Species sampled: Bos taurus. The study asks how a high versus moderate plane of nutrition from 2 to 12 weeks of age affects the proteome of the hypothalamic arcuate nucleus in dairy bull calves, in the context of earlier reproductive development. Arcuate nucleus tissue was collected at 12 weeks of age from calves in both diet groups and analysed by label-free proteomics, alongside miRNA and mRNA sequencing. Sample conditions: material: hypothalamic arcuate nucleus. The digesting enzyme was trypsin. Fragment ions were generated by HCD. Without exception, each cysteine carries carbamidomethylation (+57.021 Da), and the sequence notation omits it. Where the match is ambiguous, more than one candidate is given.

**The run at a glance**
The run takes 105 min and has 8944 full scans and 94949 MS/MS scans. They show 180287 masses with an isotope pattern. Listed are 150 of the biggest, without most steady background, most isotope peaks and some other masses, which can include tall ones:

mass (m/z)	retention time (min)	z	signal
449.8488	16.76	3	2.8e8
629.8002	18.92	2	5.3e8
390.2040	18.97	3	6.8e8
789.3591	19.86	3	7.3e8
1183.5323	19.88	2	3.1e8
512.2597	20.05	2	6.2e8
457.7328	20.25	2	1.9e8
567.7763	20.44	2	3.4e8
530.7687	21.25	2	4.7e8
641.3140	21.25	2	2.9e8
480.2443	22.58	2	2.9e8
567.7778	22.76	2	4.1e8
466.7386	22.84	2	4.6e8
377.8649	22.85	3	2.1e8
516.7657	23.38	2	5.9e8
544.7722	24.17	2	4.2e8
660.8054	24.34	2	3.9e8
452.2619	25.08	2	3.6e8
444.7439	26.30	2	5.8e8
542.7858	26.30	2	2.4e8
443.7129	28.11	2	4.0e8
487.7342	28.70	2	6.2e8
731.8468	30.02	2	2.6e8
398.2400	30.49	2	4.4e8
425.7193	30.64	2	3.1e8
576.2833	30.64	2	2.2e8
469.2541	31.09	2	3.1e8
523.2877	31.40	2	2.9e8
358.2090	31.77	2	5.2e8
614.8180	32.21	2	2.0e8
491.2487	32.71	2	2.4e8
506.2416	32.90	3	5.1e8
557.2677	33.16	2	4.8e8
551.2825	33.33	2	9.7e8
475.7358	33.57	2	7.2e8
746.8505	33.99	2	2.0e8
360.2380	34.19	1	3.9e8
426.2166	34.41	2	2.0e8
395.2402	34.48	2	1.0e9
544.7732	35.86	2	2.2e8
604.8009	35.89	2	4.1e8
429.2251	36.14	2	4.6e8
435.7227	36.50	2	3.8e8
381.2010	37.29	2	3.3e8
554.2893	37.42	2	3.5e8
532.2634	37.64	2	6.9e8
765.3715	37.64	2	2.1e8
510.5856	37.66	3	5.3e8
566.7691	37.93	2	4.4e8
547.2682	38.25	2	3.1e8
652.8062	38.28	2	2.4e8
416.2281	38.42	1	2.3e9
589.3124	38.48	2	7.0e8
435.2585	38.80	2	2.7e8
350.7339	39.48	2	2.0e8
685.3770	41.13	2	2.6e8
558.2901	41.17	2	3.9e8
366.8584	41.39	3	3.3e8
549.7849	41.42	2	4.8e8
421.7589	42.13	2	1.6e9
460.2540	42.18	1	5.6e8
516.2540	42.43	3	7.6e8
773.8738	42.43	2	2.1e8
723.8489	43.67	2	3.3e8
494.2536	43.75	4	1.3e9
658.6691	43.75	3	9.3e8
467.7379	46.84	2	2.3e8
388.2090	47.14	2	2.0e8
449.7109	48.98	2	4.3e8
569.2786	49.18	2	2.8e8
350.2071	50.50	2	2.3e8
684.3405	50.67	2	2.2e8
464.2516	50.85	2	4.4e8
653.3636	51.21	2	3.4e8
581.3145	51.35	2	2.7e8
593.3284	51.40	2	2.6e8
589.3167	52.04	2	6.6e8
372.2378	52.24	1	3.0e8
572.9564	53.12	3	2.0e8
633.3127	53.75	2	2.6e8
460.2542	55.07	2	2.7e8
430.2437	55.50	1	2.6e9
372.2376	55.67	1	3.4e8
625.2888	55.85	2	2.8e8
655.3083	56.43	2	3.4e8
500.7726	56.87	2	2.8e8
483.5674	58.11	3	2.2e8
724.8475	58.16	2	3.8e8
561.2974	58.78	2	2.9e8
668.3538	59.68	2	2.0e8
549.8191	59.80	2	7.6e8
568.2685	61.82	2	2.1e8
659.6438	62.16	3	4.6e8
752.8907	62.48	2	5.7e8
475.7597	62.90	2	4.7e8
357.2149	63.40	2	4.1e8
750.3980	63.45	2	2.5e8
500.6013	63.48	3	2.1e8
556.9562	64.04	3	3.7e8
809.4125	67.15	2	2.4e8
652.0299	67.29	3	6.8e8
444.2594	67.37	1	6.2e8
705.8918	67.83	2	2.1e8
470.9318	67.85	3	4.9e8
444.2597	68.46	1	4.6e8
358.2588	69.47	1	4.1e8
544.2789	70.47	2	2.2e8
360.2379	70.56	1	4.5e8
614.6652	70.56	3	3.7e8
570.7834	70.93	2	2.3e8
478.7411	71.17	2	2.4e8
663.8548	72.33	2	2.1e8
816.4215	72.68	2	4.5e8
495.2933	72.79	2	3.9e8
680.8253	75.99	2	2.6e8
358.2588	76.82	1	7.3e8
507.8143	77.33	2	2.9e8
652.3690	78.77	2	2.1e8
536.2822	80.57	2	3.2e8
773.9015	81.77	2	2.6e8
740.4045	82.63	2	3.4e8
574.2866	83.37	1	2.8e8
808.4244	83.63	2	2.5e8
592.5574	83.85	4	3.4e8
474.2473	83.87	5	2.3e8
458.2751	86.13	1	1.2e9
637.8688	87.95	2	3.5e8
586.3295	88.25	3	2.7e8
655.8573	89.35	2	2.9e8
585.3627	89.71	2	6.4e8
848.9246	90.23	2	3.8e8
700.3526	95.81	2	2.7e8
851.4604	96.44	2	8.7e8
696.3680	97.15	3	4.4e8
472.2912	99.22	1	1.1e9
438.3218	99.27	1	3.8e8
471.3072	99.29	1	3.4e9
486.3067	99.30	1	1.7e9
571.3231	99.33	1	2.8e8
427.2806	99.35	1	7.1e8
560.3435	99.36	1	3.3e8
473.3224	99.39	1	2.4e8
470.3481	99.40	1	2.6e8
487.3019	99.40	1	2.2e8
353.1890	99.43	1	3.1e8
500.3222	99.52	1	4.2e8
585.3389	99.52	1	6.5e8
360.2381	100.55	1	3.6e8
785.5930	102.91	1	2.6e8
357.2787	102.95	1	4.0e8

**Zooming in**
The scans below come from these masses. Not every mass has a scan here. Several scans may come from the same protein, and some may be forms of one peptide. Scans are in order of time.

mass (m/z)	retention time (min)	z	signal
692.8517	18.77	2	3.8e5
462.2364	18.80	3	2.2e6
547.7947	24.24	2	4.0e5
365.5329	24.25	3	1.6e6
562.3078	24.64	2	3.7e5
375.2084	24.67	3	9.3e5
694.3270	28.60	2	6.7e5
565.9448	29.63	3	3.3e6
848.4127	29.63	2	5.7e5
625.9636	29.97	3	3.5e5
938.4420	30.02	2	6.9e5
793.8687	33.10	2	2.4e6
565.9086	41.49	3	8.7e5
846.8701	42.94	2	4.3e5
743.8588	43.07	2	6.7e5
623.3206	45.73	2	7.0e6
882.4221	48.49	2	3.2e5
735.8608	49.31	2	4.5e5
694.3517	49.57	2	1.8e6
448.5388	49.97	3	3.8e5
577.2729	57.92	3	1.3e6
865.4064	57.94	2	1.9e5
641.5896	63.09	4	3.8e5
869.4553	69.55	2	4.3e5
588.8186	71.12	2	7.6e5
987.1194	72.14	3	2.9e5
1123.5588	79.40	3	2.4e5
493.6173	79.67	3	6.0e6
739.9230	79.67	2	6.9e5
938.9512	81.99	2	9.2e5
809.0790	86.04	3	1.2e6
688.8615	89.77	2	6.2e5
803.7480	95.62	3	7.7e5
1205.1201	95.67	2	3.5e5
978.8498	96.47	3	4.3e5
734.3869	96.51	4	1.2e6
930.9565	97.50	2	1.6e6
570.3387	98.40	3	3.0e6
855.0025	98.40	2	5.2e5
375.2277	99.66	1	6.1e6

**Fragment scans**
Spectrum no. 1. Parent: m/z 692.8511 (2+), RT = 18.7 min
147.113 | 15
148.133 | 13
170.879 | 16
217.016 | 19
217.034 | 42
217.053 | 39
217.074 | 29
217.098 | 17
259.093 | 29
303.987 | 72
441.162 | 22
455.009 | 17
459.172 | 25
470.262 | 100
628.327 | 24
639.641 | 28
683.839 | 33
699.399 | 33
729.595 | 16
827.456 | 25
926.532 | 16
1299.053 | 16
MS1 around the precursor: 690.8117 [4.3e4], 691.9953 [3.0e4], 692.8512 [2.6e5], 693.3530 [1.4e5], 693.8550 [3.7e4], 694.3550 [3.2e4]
Assigned peaks:
y1 +K: 147.113
y4 +PPE: 470.262
y6 +TK: 699.399
y7 +Q: 827.456
y8 +V: 926.532
y11^2 +AEE: 628.327
b4: 459.172
b4-H2O: 441.162
parent-H2O^2: 683.839
internal EE: 259.093
Likeliest peptide: EAEEVQTKPPEK - 0.99

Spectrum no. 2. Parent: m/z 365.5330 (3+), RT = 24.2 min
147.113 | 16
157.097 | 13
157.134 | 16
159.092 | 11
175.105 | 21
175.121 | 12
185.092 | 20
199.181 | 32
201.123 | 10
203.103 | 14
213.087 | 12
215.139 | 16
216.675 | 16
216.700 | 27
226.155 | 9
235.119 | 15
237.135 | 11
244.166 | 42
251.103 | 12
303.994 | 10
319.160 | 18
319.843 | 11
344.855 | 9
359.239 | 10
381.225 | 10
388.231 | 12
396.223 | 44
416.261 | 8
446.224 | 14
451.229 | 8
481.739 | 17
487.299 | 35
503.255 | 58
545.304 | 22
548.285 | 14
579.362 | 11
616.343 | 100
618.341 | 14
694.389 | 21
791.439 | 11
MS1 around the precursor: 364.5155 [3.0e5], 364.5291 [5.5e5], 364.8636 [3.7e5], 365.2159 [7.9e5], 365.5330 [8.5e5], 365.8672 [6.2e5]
Assigned peaks:
y1 +K: 147.113
y2 +P: 244.166
y3 +H: 381.225
y5 +VV: 579.362
y6 +D: 694.389
y7 +P: 791.439
y7^2: 396.223
b2 +TT: 203.103
y2-H2O: 226.155
b2-H2O: 185.092
internal DVVH: 451.229
internal PDVVH: 548.285
Likeliest peptide: TTTPDVVHPK - 0.99

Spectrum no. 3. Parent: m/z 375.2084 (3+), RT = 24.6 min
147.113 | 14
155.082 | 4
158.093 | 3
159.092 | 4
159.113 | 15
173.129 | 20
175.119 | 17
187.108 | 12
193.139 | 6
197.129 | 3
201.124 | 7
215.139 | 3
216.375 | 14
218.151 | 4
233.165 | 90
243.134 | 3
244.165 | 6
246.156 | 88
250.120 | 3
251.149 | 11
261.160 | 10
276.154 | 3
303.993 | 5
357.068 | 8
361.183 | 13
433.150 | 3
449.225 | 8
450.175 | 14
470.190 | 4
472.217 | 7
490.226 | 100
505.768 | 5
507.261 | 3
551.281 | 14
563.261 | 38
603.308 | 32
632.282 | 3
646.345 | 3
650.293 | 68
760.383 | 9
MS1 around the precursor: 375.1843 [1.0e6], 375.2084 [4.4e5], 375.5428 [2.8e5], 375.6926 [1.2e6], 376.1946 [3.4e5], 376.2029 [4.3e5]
Assigned peaks:
y1 +K: 147.113
y2 +A: 218.151
y6: 646.345
y7 +N: 760.383
y8^2 +H: 449.225
y9^2 +L: 505.768
y2-NH3: 201.124
Likeliest peptide: ILHNGEELAK - 0.90

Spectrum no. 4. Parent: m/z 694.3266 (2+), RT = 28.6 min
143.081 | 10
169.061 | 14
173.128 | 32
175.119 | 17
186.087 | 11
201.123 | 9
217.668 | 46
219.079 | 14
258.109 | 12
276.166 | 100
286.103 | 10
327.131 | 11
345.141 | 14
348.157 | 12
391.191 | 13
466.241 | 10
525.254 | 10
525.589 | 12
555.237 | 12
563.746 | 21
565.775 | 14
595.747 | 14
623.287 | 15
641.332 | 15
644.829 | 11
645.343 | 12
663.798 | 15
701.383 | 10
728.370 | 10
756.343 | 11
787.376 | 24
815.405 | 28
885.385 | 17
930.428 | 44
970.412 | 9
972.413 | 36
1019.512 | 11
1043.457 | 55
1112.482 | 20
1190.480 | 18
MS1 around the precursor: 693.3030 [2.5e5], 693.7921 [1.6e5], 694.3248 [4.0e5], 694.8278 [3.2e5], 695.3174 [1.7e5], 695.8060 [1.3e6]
Assigned peaks:
y1 +R: 175.119
y2 +T: 276.166
y3 +D: 391.191
y5 +HL: 641.332
y6 +S: 728.370
y7 +S: 815.405
y8 +D: 930.428
y10^2 +SL: 565.775
y11^2 +D: 623.287
b2 +AA: 143.081
b3 +D: 258.109
b4 +S: 345.141
b11: 1112.482
b4-H2O: 327.131
b6-H2O: 555.237
internal SL-CO: 173.128
internal SL: 201.123
Likeliest peptide: AADSLDSSHLDTR - 0.99

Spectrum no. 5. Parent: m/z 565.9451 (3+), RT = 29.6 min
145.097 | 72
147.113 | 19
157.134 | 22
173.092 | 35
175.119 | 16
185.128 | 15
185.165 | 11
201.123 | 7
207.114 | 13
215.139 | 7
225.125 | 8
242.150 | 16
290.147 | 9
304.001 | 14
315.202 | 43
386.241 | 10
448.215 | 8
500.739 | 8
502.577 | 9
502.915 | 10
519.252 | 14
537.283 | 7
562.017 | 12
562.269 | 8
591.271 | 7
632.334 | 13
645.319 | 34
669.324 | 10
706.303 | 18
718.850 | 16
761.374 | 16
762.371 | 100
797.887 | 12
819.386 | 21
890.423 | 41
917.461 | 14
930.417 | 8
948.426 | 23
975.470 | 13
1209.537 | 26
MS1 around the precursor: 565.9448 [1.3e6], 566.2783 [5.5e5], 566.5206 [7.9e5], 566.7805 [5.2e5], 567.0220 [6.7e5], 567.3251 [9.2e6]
Assigned peaks:
y1 +K: 147.113
y3 +PA: 315.202
y4 +A: 386.241
y10^2: 537.283
y12^2 +SE: 645.319
y13^2 +F: 718.850
y14^2 +S: 762.371
y15^2 +A: 797.887
b2 +TA: 173.092
y2-NH3: 201.123
a2: 145.097
Likeliest peptide: TASFSESRTDEVAPAK - 0.99

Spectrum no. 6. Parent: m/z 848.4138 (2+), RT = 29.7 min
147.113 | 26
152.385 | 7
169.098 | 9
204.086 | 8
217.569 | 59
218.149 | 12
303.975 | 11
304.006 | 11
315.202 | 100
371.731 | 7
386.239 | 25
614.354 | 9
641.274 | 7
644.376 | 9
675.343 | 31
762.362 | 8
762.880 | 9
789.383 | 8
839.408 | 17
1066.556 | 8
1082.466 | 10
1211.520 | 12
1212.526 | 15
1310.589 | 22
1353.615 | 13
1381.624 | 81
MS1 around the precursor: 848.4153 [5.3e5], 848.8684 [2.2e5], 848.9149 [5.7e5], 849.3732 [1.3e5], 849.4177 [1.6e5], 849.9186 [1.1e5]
The same neutral mass as scan 5, at another charge and at about the same time. The peaks in common include scan 5's y1, y3, y4 and y14^2.
Assigned peaks:
y1 +K: 147.113
y2 +A: 218.149
y3 +P: 315.202
y4 +A: 386.239
y6 +EV: 614.354
y14^2: 762.362
b10: 1082.466
b11 +E: 1211.520
b12 +V: 1310.589
b13 +A: 1381.624
y15-NH3^2: 789.383
parent-H2O^2: 839.408
internal AP: 169.098
b11 M+1: 1212.526
Likeliest peptide: TASFSESRTDEVAPAK - 0.90

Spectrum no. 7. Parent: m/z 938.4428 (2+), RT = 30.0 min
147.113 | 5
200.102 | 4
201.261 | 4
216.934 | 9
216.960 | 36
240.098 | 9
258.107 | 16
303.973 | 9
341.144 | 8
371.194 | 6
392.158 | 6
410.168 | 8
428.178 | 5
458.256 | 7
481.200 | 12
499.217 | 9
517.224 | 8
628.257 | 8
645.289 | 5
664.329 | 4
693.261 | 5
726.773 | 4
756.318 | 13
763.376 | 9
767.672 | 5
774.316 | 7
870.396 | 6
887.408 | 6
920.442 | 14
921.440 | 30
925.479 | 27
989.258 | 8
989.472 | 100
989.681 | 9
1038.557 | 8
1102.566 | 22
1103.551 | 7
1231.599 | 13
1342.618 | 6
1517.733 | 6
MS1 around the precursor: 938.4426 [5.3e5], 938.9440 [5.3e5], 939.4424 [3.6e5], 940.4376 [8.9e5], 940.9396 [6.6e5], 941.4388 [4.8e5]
Assigned peaks:
y1 +K: 147.113
y7: 763.376
y9 +PE: 989.472
y10 +L: 1102.566
y11 +E: 1231.599
y14 +SAQ: 1517.733
b2 +EQ: 258.107
b5 +TSA: 517.224
b6 +Q: 645.289
b7 +E: 774.316
b8 +L: 887.408
y9-CH4SO: 925.479
y10-CH4SO: 1038.557
y12-NH3: 1342.618
b2-H2O: 240.098
b3-H2O: 341.144
b4-H2O: 428.178
b5-H2O: 499.217
b6-NH3: 628.257
b7-H2O: 756.318
b8-NH3: 870.396
internal AQ: 200.102
internal QEL: 371.194
Likeliest peptide: EQTSAQELPEGGM[+15.9949]QVQK - 0.99

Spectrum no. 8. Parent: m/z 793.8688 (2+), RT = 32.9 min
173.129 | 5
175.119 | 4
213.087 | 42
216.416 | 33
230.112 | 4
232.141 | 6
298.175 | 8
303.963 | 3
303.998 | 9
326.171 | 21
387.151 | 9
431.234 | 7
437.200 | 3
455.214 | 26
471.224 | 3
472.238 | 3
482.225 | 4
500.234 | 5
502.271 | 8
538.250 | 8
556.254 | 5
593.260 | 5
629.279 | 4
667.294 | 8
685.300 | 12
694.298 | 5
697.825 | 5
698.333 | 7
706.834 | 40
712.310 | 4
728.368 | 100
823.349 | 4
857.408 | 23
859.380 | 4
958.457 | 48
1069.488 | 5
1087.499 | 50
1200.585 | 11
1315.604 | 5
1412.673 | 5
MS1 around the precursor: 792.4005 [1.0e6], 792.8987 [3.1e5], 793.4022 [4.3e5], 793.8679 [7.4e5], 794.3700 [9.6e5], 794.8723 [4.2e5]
Assigned peaks:
y1 +R: 175.119
y2 +G: 232.141
y5 +GAA: 431.234
y6 +A: 502.271
y8 +PE: 728.368
y9 +E: 857.408
y10 +T: 958.457
y11 +E: 1087.499
y12 +I: 1200.585
y13 +D: 1315.604
y14 +P: 1412.673
y14^2: 706.834
b4: 387.151
b5 +I: 500.234
b6 +E: 629.279
y10-NH3^2: 471.224
y11-H2O: 1069.488
y14-H2O^2: 697.825
b5-H2O: 482.225
b7-H2O: 712.310
a5: 472.238
internal PD: 213.087
internal PDI: 326.171
internal PDIE: 455.214
internal PDIETE: 685.300
Likeliest peptide: SSPDIETEPEAGAAGR - 0.99

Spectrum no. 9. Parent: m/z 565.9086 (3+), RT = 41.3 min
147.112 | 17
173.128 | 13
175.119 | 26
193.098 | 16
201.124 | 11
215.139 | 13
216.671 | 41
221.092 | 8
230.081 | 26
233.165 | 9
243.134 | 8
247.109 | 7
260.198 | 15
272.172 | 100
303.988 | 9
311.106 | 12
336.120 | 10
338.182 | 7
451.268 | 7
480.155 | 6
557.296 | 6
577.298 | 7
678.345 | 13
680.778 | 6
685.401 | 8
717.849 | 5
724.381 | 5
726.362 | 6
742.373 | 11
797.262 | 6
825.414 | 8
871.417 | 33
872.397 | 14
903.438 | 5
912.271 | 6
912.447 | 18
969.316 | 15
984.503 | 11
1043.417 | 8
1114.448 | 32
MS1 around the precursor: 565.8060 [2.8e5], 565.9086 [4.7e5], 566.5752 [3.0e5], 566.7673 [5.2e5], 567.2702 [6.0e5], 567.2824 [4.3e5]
Assigned peaks: -
Likeliest peptide: none found

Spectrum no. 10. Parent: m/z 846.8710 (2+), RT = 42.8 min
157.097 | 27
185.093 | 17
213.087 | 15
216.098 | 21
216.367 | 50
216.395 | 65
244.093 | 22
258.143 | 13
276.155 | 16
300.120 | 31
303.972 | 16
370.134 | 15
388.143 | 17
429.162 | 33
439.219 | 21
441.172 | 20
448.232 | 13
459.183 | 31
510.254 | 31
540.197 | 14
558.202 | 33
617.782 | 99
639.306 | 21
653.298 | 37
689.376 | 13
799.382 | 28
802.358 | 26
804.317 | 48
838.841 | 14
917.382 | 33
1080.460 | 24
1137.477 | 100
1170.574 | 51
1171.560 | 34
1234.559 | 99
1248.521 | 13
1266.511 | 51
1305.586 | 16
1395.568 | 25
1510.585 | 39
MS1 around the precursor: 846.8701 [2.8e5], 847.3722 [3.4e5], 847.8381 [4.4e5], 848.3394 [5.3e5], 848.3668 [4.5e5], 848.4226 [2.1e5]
Assigned peaks:
y3 +CLR: 448.232
y5 +QL: 689.376
y10: 1234.559
y10^2: 617.782
y11 +A: 1305.586
y11^2: 653.298
b5: 388.143
b6 +A: 459.183
b5-H2O: 370.134
b6-H2O: 441.172
internal SGA: 216.098
Likeliest peptide: GDSGAAPEM[+15.9949]GDQLCLR - 0.90
Another precursor seems to contribute: SPDEEGYDYEAYEK, charge 2, m/z 847.84; its peaks: b2 185.093, y2 276.155, b3 300.120, b4 429.162, y3 439.219, y4 510.254, b5 558.202, y6 802.358, y7 917.382, y9 1137.477, y10 1266.511, y12 1510.585

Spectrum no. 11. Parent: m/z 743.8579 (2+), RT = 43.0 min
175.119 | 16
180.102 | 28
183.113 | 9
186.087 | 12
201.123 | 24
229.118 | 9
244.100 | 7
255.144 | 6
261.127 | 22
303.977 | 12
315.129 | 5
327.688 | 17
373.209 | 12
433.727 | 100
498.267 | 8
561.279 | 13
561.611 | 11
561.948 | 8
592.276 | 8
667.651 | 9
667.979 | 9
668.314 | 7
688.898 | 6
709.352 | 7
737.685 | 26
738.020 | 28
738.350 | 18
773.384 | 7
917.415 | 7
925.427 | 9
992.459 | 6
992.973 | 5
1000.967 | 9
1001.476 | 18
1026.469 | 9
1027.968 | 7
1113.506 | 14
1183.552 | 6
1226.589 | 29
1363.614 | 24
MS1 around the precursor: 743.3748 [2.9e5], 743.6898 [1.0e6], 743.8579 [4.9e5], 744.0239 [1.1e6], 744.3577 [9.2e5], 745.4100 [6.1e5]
Assigned peaks:
y6: 709.352
y8 +SE: 925.427
y9 +T: 1026.469
y10 +S: 1113.506
y11 +L: 1226.589
b2 +LM[+15.9949]: 261.127
Likeliest peptide: LM[+15.9949]LSTSEYSQSPK - 0.90

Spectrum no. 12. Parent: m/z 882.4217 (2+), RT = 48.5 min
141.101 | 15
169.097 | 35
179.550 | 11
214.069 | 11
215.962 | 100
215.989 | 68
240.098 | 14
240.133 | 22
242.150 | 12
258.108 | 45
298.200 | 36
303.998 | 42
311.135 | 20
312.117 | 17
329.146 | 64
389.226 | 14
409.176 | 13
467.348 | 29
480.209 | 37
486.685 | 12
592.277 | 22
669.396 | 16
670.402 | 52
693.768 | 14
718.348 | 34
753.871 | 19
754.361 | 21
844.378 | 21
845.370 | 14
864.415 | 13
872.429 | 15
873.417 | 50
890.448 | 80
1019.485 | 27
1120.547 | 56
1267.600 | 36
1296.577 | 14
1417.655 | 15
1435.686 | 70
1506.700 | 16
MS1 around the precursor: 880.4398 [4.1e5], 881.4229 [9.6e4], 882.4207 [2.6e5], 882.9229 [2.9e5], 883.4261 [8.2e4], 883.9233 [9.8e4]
Assigned peaks:
y8: 890.448
y9 +E: 1019.485
y10 +T: 1120.547
y11 +F: 1267.600
y13 +PA: 1435.686
y13^2: 718.348
y14^2 +A: 753.871
b2 +QE: 258.108
b3 +A: 329.146
y8-H2O: 872.429
b2-H2O: 240.098
b3-H2O: 311.135
b3-NH3: 312.117
b4-NH3: 409.176
b5-NH3: 480.209
parent-H2O^2: 873.417
internal AP-CO: 141.101
internal AP: 169.097
internal APA: 240.133
Likeliest peptide: QEAPAFTEPDTTTEVK - 0.90

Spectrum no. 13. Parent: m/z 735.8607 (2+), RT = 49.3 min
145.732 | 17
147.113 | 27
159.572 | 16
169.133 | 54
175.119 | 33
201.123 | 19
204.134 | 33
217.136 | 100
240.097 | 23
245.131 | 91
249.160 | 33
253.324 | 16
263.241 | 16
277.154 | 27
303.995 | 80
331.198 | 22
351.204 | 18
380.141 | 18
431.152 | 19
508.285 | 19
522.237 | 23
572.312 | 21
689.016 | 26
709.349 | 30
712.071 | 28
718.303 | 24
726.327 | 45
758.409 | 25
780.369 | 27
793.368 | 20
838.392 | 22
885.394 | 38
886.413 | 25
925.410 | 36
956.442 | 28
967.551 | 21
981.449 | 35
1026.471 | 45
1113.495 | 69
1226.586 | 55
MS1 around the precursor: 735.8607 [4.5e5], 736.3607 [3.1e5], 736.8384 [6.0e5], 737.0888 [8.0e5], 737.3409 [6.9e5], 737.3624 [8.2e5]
Compared with scan 11, this peptide measures about 15.99 Da lighter. Shared peaks include that scan's y6, y9, y10 and y11. Shifted by that mass: scan 11's b2 to 245.131.
Assigned peaks:
y1 +K: 147.113
y3 +SP: 331.198
y6 +YSQ: 709.349
y7 +E: 838.392
y9 +TS: 1026.471
y10 +S: 1113.495
y11 +L: 1226.586
b2 +LM: 245.131
a2: 217.136
Likeliest peptide: LMLSTSEYSQSPK - 0.99

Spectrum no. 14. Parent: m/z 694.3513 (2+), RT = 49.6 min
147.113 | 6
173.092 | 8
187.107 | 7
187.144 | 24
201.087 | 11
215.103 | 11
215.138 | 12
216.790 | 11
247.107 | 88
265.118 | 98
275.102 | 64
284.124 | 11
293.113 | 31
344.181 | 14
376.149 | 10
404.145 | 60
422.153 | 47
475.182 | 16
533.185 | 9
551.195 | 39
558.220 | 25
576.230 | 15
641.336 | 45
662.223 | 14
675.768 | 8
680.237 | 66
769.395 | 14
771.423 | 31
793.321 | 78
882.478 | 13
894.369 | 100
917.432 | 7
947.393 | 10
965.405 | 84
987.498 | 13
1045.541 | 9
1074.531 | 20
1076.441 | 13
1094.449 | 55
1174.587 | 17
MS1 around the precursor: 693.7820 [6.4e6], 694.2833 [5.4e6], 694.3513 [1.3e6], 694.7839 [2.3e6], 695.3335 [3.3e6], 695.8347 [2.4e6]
Assigned peaks:
y1 +K: 147.113
y7: 771.423
y9 +SE: 987.498
y10 +S: 1074.531
b2 +VD: 215.103
a2: 187.107
Likeliest peptide: VDVSSEPLEGVEK - 0.90
Another precursor seems to contribute: TIEYLQPNPASR, charge 2, m/z 694.86; its peaks: b2 215.138, b3 344.181, y6 641.336, y7 769.395, y8 882.478, y9 1045.541, y10 1174.587

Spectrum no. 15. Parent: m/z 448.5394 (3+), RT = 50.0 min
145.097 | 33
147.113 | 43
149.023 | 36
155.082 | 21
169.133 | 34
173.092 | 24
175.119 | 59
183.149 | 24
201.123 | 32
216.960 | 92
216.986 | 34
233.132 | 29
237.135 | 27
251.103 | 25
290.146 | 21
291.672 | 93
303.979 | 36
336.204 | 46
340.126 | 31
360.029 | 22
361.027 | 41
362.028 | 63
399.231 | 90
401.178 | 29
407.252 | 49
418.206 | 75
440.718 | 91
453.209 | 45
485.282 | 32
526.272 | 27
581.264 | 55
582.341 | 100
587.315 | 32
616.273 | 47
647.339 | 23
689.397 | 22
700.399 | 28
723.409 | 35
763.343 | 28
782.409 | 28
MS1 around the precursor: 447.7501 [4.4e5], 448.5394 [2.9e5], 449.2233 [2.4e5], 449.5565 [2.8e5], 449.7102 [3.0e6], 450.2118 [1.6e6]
Assigned peaks:
y1 +R: 175.119
y2 +D: 290.146
y3 +Q: 418.206
y4 +Y: 581.264
b3 +DSH: 340.126
b4 +L: 453.209
b5 +Y: 616.273
b6 +F: 763.343
y3-NH3: 401.178
Likeliest peptide: DSHLYFYQDR - 0.99

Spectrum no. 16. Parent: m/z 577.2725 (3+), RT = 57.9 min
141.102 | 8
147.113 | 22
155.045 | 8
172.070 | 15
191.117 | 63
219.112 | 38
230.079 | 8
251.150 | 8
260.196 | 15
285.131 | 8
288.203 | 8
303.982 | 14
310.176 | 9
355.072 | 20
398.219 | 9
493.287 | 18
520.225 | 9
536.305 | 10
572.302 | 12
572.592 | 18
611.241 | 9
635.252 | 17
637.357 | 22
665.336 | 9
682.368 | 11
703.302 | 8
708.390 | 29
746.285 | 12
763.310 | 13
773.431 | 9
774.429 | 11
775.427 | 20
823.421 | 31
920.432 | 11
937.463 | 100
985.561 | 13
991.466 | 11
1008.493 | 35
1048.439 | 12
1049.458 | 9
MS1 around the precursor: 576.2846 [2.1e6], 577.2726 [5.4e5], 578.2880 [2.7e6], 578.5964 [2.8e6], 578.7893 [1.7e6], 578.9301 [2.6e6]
Assigned peaks:
y1 +K: 147.113
y4 +DEE: 520.225
y5 +D: 635.252
y6 +Q: 763.310
y9 +PST: 1048.439
b2 +GN: 172.070
b6: 682.368
y6-NH3: 746.285
b2-NH3: 155.045
b6-NH3: 665.336
Likeliest peptide: GNLLHFPSTQDDEEK - 0.90

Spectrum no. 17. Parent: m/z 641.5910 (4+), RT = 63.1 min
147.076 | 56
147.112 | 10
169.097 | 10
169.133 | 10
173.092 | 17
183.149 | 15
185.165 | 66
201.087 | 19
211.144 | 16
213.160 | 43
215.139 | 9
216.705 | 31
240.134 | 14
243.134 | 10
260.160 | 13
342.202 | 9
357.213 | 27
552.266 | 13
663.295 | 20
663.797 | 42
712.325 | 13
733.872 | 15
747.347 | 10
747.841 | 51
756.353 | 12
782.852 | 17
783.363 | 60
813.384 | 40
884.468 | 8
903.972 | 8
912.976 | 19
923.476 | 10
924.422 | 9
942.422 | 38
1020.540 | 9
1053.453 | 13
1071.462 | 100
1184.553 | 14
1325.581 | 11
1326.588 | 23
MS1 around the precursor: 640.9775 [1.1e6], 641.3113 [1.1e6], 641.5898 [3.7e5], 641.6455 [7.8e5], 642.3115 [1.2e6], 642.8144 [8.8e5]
Assigned peaks:
y1 +K: 147.112
y16^2: 884.468
y17^2 +G: 912.976
b2 +AE: 201.087
y17-H2O^2: 903.972
a2: 173.092
Likeliest peptide: AEAGPVTLGTTVDTTHLESVSPRPK - 0.60

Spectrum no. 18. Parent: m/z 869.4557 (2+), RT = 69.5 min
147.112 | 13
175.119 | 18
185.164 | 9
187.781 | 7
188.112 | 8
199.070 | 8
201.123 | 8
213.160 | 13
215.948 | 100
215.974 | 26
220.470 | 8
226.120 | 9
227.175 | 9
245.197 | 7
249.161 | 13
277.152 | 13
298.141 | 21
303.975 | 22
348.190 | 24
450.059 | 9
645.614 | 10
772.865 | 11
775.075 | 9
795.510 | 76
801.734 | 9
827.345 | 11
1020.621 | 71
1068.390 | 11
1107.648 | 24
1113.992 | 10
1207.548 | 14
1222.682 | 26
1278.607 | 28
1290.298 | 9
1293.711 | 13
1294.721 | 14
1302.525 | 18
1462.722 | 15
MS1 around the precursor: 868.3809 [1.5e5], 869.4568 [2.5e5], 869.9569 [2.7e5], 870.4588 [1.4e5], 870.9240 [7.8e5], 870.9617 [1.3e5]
Assigned peaks:
y1 +R: 175.119
y7: 795.510
y9 +PQ: 1020.621
y10 +S: 1107.648
y11 +D: 1222.682
y12 +A: 1293.711
b2-H2O: 199.070
b3-H2O: 298.141
y12 M+1: 1294.721
Likeliest peptide: ESVEADSPQPPLTLVR - 0.90

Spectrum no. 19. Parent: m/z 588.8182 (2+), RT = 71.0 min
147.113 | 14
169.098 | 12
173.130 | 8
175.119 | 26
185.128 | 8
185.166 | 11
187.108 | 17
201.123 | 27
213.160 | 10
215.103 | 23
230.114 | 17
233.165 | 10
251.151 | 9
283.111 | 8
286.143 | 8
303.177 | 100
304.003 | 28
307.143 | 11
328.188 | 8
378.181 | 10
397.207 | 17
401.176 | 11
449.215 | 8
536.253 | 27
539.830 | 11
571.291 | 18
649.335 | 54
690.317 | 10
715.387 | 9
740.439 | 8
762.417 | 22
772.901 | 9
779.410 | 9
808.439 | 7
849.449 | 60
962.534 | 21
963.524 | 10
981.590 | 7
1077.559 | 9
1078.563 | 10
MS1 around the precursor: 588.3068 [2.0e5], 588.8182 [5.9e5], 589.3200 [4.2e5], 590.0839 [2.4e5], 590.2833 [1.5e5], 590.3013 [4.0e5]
Assigned peaks:
y1 +K: 147.113
y2 +C: 307.143
y3 +A: 378.181
y4 +A: 449.215
y5 +S: 536.253
y6 +L: 649.335
y7 +I: 762.417
y8 +S: 849.449
y9 +I: 962.534
y10 +D: 1077.559
b2 +VD: 215.103
b3 +I: 328.188
b4-H2O: 397.207
a2: 187.108
internal IS-CO: 173.130
internal IS: 201.123
internal SAA: 230.114
y10 M+1: 1078.563
Likeliest peptide: VDISILSAACK - 0.99

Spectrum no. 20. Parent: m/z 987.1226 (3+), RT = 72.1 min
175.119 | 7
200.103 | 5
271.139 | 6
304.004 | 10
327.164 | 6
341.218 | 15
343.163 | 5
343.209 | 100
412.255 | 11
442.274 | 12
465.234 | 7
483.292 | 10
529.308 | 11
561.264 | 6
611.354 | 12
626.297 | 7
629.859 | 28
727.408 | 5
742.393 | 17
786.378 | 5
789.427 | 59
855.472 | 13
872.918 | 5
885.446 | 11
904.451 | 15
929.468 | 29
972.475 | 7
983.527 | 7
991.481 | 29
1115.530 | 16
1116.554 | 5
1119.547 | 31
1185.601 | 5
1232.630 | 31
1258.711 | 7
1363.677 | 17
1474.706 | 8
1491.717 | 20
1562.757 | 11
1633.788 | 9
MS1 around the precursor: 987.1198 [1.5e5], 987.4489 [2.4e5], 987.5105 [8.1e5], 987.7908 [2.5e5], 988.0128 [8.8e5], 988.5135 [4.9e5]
Assigned peaks:
y1 +R: 175.119
y4 +EEQ: 561.264
y8: 929.468
y8^2: 465.234
y10 +GE: 1115.530
b9: 786.378
b10 +V: 885.446
b11 +S: 972.475
Likeliest peptide: PGAVGAGEFVSPCESGDNLGEPSALEEQR - 0.90

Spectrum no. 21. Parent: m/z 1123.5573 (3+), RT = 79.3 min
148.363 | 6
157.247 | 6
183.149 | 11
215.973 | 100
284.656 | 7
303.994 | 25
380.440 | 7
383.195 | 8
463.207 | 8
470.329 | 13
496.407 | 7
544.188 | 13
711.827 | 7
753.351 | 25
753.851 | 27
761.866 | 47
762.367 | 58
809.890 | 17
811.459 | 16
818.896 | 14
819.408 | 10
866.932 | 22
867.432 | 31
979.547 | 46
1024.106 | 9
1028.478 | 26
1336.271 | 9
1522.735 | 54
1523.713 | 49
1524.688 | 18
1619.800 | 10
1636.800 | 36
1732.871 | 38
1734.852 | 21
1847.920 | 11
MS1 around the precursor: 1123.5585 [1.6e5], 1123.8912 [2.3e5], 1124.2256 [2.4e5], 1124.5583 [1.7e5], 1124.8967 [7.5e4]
Assigned peaks:
y4: 470.329
y7 +PDE: 811.459
y9 +PA: 979.547
y14: 1522.735
y14^2: 761.866
y16 +PL: 1732.871
y16^2: 866.932
b10: 1028.478
b14^2: 711.827
b15 +T: 1523.713
b15^2: 762.367
b16 +L: 1636.800
b16^2: 818.896
b17^2 +P: 867.432
b15-H2O^2: 753.351
b15-NH3^2: 753.851
b16-NH3: 1619.800
b16-H2O^2: 809.890
internal PSPT: 383.195
internal PEDSD: 544.188
Likeliest peptide: APSPTPPHQDPPAETLPLPEDSDPAPDEPLIK - 0.90

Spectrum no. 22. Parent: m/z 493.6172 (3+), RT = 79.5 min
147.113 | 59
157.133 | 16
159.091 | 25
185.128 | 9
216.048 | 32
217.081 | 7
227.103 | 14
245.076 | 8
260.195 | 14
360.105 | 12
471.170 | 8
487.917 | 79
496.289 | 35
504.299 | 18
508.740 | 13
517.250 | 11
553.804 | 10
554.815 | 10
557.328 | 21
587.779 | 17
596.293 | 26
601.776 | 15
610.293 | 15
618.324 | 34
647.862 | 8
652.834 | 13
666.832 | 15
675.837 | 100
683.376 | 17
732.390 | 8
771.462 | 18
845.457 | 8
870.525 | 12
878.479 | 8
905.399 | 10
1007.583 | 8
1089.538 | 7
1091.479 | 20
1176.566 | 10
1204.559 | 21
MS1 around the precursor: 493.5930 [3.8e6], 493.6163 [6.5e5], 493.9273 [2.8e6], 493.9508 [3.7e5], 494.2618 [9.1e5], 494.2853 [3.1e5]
Assigned peaks:
y1 +K: 147.113
y2 +L: 260.195
y5 +PEA: 557.328
y7 +TI: 771.462
y8 +V: 870.525
y9 +H: 1007.583
y9^2: 504.299
y10^2 +T: 554.815
y11^2 +W: 647.862
y12^2 +A: 683.376
b2 +IA: 185.128
a2: 157.133
imm. W: 159.091
Likeliest peptide: IAWTHVTIPEALK - 0.99

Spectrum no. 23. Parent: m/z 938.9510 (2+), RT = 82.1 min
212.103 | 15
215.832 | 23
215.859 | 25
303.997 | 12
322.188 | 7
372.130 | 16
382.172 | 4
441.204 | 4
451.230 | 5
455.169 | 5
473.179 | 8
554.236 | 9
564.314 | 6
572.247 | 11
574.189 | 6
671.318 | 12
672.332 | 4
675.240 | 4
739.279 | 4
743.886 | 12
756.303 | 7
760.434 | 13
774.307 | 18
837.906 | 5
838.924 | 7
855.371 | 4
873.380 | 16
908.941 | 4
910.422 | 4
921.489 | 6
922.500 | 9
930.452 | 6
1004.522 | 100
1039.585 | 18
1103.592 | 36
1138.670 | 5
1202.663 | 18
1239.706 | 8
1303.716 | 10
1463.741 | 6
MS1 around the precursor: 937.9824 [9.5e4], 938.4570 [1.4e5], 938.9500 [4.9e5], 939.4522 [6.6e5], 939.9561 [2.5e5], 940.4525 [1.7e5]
Assigned peaks:
y2 +FR: 322.188
y3 +E: 451.230
y4 +L: 564.314
y6 +PV: 760.434
y8 +PM[+15.9949]: 1004.522
y9 +V: 1103.592
y10 +V: 1202.663
y11 +T: 1303.716
y12 +C: 1463.741
b5: 574.189
b6 +T: 675.240
b7 +V: 774.307
b8 +V: 873.380
y11-CH4SO: 1239.706
b7-H2O: 756.303
b8-H2O: 855.371
internal PN: 212.103
internal PNCT: 473.179
internal PNCTV: 572.247
internal PNCTVV: 671.318
Likeliest peptide: SDPNCTVVPM[+15.9949]PVLEFR - 0.99

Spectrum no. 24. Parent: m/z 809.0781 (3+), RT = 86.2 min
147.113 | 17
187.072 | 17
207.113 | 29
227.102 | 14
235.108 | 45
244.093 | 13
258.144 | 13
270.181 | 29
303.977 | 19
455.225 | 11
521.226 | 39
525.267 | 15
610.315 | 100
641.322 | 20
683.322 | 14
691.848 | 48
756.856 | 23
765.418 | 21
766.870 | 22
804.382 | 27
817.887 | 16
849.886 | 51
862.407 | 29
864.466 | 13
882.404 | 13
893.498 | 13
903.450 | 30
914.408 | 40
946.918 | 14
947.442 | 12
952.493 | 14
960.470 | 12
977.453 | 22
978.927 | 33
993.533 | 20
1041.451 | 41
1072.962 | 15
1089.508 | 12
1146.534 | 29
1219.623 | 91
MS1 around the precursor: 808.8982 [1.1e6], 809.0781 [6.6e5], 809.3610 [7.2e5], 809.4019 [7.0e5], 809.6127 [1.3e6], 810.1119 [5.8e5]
Assigned peaks:
y8: 1041.451
y8^2: 521.226
y13^2: 766.870
b3 +GVI: 270.181
b9: 893.498
y8-CH4SO: 977.453
Likeliest peptide: GVIVPAQEVPPPTVPM[+15.9949]DYSWAR - 0.60
Another precursor seems to contribute: AFVHWYVGEGMEEGEFSEAREDM[+15.9949]AALEK, charge 4, m/z 809.11; its peaks: y1 147.113, b5 641.322, b6 804.382, b7 903.450, b8 960.470, b9 1089.508, b10 1146.534

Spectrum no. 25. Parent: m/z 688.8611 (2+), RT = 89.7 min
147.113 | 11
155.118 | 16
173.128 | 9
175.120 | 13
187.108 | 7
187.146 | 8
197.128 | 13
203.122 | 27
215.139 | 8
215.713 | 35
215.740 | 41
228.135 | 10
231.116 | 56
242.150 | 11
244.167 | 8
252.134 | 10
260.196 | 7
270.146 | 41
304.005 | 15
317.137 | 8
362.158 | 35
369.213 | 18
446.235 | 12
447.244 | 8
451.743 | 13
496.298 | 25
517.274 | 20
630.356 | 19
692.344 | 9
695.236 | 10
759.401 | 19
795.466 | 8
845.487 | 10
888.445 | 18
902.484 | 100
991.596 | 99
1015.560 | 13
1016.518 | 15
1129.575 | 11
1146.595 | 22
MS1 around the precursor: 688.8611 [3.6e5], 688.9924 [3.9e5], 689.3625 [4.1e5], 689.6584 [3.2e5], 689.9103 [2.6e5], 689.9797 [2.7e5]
Assigned peaks:
y1 +K: 147.113
y6: 692.344
y8 +PL: 902.484
y8^2: 451.743
y9 +L: 1015.560
y10 +M: 1146.595
b2 +VM: 231.116
b3 +M: 362.158
y10-NH3: 1129.575
a2: 203.122
Likeliest peptide: VMMLPLSTIEDK - 0.90

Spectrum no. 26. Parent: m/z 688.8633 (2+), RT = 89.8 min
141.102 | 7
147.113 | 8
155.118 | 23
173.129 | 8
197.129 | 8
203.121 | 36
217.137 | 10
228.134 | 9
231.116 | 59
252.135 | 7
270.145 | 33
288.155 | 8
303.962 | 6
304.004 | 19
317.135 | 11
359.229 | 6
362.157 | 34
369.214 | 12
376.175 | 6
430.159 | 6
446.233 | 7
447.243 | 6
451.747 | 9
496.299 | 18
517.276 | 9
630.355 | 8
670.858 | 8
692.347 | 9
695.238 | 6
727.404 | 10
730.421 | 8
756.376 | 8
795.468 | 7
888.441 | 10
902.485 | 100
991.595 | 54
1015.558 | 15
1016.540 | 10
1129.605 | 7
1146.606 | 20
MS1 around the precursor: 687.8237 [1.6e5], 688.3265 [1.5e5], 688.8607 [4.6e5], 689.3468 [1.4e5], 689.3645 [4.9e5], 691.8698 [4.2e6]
Same precursor as scan 25 and at about the same time. Recurring here: scan 25's b2, b3, y1, y6, y8, y8^2, y9 and y10.
Assigned peaks:
y1 +K: 147.113
y6: 692.347
y8 +PL: 902.485
y8^2: 451.747
y9 +L: 1015.558
y10 +M: 1146.606
b2 +VM: 231.116
b3 +M: 362.157
a2: 203.121
internal MML: 376.175
Likeliest peptide: VMMLPLSTIEDK - 0.90

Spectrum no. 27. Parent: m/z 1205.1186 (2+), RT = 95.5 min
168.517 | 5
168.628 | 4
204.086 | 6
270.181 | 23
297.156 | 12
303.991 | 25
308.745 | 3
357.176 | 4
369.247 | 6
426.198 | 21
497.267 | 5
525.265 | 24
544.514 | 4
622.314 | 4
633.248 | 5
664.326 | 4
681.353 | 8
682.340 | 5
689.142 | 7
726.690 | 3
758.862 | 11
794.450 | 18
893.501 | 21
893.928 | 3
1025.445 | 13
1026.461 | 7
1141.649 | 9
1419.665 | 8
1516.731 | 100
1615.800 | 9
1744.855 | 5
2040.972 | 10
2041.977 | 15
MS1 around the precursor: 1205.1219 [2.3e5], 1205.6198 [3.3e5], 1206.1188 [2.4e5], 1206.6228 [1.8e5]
Assigned peaks:
y5: 682.340
y8 +PMD: 1025.445
y12: 1419.665
y13 +P: 1516.731
y13^2: 758.862
y14 +V: 1615.800
y15 +E: 1744.855
y18 +PAQ: 2040.972
b3 +GVI: 270.181
b4 +V: 369.247
b8: 794.450
b9 +V: 893.501
y5-H2O: 664.326
internal PAQ: 297.156
internal QEV: 357.176
internal PAQE: 426.198
internal PAQEV: 525.265
internal PAQEVP: 622.314
y18 M+1: 2041.977
Likeliest peptide: GVIVPAQEVPPPTVPMDYSWAR - 0.90

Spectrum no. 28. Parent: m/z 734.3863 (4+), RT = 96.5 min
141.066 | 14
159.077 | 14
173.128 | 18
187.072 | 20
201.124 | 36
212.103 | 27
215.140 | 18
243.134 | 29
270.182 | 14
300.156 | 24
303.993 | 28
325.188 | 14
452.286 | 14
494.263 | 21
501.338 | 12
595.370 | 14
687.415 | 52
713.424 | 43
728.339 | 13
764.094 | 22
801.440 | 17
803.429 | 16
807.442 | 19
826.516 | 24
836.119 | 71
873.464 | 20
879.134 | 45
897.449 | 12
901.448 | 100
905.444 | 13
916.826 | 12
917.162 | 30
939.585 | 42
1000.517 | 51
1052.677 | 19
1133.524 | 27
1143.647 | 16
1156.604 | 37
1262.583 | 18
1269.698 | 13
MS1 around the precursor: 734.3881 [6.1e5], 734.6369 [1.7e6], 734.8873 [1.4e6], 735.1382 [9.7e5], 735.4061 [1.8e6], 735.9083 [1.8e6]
Assigned peaks:
y4: 501.338
y6 +PD: 713.424
y7 +L: 826.516
y8 +L: 939.585
y9 +L: 1052.677
y10^2 +H: 595.370
y12^2 +PS: 687.415
y20^3: 764.094
y22^3 +SE: 836.119
y23^3 +E: 879.134
y24^3 +L: 916.826
b2 +AD: 187.072
b3 +L: 300.156
a2: 159.077
internal PNL: 325.188
y24^3 M+1: 917.162
Likeliest peptide: ADLESESFRPNLSDPSHLLLPDQIIK - 0.90

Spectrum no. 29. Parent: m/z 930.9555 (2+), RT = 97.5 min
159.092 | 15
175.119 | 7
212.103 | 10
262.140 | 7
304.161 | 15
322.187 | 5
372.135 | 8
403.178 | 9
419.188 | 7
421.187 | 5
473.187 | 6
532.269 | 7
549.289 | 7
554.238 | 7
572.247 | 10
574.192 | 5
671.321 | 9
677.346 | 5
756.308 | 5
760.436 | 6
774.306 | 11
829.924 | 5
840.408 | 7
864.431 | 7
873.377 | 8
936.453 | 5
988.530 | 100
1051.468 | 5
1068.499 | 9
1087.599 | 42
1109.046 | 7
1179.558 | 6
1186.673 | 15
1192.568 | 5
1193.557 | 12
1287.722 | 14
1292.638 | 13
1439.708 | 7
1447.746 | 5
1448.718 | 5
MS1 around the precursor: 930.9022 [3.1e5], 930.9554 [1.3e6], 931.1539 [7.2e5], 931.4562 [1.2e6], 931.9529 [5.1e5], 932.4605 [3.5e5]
Relative to scan 23, the neutral mass is about 15.99 Da lighter. The peaks in common include scan 23's b5, b7, b8, y2 and y6. Moved by the same mass: that scan's y8 to 988.530, y9 to 1087.599, y10 to 1186.673, y11 to 1287.722, y12 to 1447.746.
Assigned peaks:
y1 +R: 175.119
y2 +F: 322.187
y6: 760.436
y8 +PM: 988.530
y9 +V: 1087.599
y10 +V: 1186.673
y11 +T: 1287.722
y12 +C: 1447.746
y14^2 +PN: 829.924
b5: 574.192
b7 +TV: 774.306
b8 +V: 873.377
internal PN: 212.103
internal PNC: 372.135
internal PNCTV: 572.247
internal PNCTVV: 671.321
Likeliest peptide: SDPNCTVVPMPVLEFR - 0.99

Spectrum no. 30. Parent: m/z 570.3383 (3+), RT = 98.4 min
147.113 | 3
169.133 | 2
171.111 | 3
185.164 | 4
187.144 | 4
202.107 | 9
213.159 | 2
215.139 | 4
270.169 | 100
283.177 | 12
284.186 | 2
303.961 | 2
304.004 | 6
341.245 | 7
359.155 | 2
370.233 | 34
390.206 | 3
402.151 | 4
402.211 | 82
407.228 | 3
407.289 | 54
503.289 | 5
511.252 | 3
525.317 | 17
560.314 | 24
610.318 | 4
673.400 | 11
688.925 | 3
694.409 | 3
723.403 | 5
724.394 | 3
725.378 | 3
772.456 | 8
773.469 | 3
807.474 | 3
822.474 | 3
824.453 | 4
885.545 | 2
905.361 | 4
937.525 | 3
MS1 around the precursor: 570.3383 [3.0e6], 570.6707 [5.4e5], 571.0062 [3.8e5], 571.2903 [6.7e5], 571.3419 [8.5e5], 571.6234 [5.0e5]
Assigned peaks:
y3 +QSR: 390.206
y4 +L: 503.289
y5 +G: 560.314
y6 +L: 673.400
y7 +V: 772.456
y8 +I: 885.545
b2 +IT: 215.139
b7: 725.378
b8 +V: 824.453
b9 +I: 937.525
a2: 187.144
Likeliest peptide: ITPLNADVIVLGLQSR - 0.99

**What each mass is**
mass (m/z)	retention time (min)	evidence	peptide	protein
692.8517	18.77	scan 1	EAEEVQTKPPEK	Artiodactyl-specific sub-telomeric protein (B3VNC2)
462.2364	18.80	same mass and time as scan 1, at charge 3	EAEEVQTKPPEK	Artiodactyl-specific sub-telomeric protein (B3VNC2)
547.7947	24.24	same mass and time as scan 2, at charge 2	TTTPDVVHPK	OXR1
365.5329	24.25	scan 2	TTTPDVVHPK	OXR1
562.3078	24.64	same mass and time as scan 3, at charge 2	ILHNGEELAK	AFAP1L2
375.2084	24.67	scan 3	ILHNGEELAK	AFAP1L2
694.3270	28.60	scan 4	AADSLDSSHLDTR	TP53BP1
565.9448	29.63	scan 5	TASFSESRTDEVAPAK	ACLY
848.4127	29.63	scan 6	TASFSESRTDEVAPAK	ACLY
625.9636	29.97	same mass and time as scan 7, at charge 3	EQTSAQELPEGGM[+15.9949]QVQK	TP53BP1
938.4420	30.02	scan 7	EQTSAQELPEGGM[+15.9949]QVQK	TP53BP1
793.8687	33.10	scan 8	SSPDIETEPEAGAAGR	Artiodactyl-specific sub-telomeric protein (B3VNC2)
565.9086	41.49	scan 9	not assigned	-
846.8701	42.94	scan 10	GDSGAAPEM[+15.9949]GDQLCLR	TP53BP1
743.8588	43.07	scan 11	LM[+15.9949]LSTSEYSQSPK	TP53BP1
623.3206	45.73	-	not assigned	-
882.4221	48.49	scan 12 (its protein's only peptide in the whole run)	QEAPAFTEPDTTTEVK	TRIP4 (rests on one peptide)
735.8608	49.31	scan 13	LMLSTSEYSQSPK	TP53BP1
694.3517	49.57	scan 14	VDVSSEPLEGVEK	TP53BP1
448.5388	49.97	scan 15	DSHLYFYQDR	AFAP1L2
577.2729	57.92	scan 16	GNLLHFPSTQDDEEK	TP53BP1
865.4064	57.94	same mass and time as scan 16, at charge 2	GNLLHFPSTQDDEEK	TP53BP1
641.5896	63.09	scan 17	AEAGPVTLGTTVDTTHLESVSPRPK (uncertain)	AFAP1L2, if the peptide is right
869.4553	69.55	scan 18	ESVEADSPQPPLTLVR	TP53BP1
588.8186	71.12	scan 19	VDISILSAACK	TP53BP1
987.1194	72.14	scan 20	PGAVGAGEFVSPCESGDNLGEPSALEEQR	TP53BP1
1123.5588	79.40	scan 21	APSPTPPHQDPPAETLPLPEDSDPAPDEPLIK	AFAP1L2
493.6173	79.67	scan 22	IAWTHVTIPEALK	TOLLIP
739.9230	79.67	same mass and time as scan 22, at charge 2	IAWTHVTIPEALK	TOLLIP
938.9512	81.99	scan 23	SDPNCTVVPM[+15.9949]PVLEFR	Artiodactyl-specific sub-telomeric protein (B3VNC2)
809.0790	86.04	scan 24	GVIVPAQEVPPPTVPM[+15.9949]DYSWAR (uncertain)	ACLY, if the peptide is right
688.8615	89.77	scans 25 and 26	VMMLPLSTIEDK	Artiodactyl-specific sub-telomeric protein (B3VNC2)
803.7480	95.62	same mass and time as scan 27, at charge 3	GVIVPAQEVPPPTVPMDYSWAR	ACLY
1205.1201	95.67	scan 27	GVIVPAQEVPPPTVPMDYSWAR	ACLY
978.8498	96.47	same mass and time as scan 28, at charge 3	ADLESESFRPNLSDPSHLLLPDQIIK	OXR1
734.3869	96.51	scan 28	ADLESESFRPNLSDPSHLLLPDQIIK	OXR1
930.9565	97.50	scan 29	SDPNCTVVPMPVLEFR	Artiodactyl-specific sub-telomeric protein (B3VNC2)
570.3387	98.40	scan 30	ITPLNADVIVLGLQSR	AFAP1L2
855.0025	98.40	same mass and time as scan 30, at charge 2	ITPLNADVIVLGLQSR	AFAP1L2
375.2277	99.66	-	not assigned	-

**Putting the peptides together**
- Scans 1, 8, 23, 25, 26 and 29: 4 peptides of Artiodactyl-specific sub-telomeric protein (LOC508098, B3VNC2). These scans cover residues 77-92, 110-133 and 202-217 of its 235 residues.
- Scans 2 and 28: 2 peptides of Oxidation resistance protein 1 (OXR1, A5PKL1). These scans cover residues 174-183 and 695-720 of its 872 residues.
- Scans 3, 15, 21 and 30: 4 peptides of Actin filament-associated protein 1-like 2 (AFAP1L2, Q17R10). These scans cover residues 241-256, 377-386, 417-426 and 555-586 of its 817 residues. Scan 17 may belong here too.
- Scans 4, 7, 10, 11, 13, 14, 16, 18, 19 and 20: 9 peptides of TP53-binding protein 1 (TP53BP1, E1BDS6). These scans cover residues 94-106, 272-288, 509-521, 589-599, 762-774, 818-833, 967-982, 1054-1068 and 1685-1713 of its 1966 residues.
- Scans 5, 6 and 27: 2 peptides of ATP-citrate synthase (ACLY, Q32PF2). These scans cover residues 453-468 and 798-819 of its 1091 residues. Scan 24 may belong here too.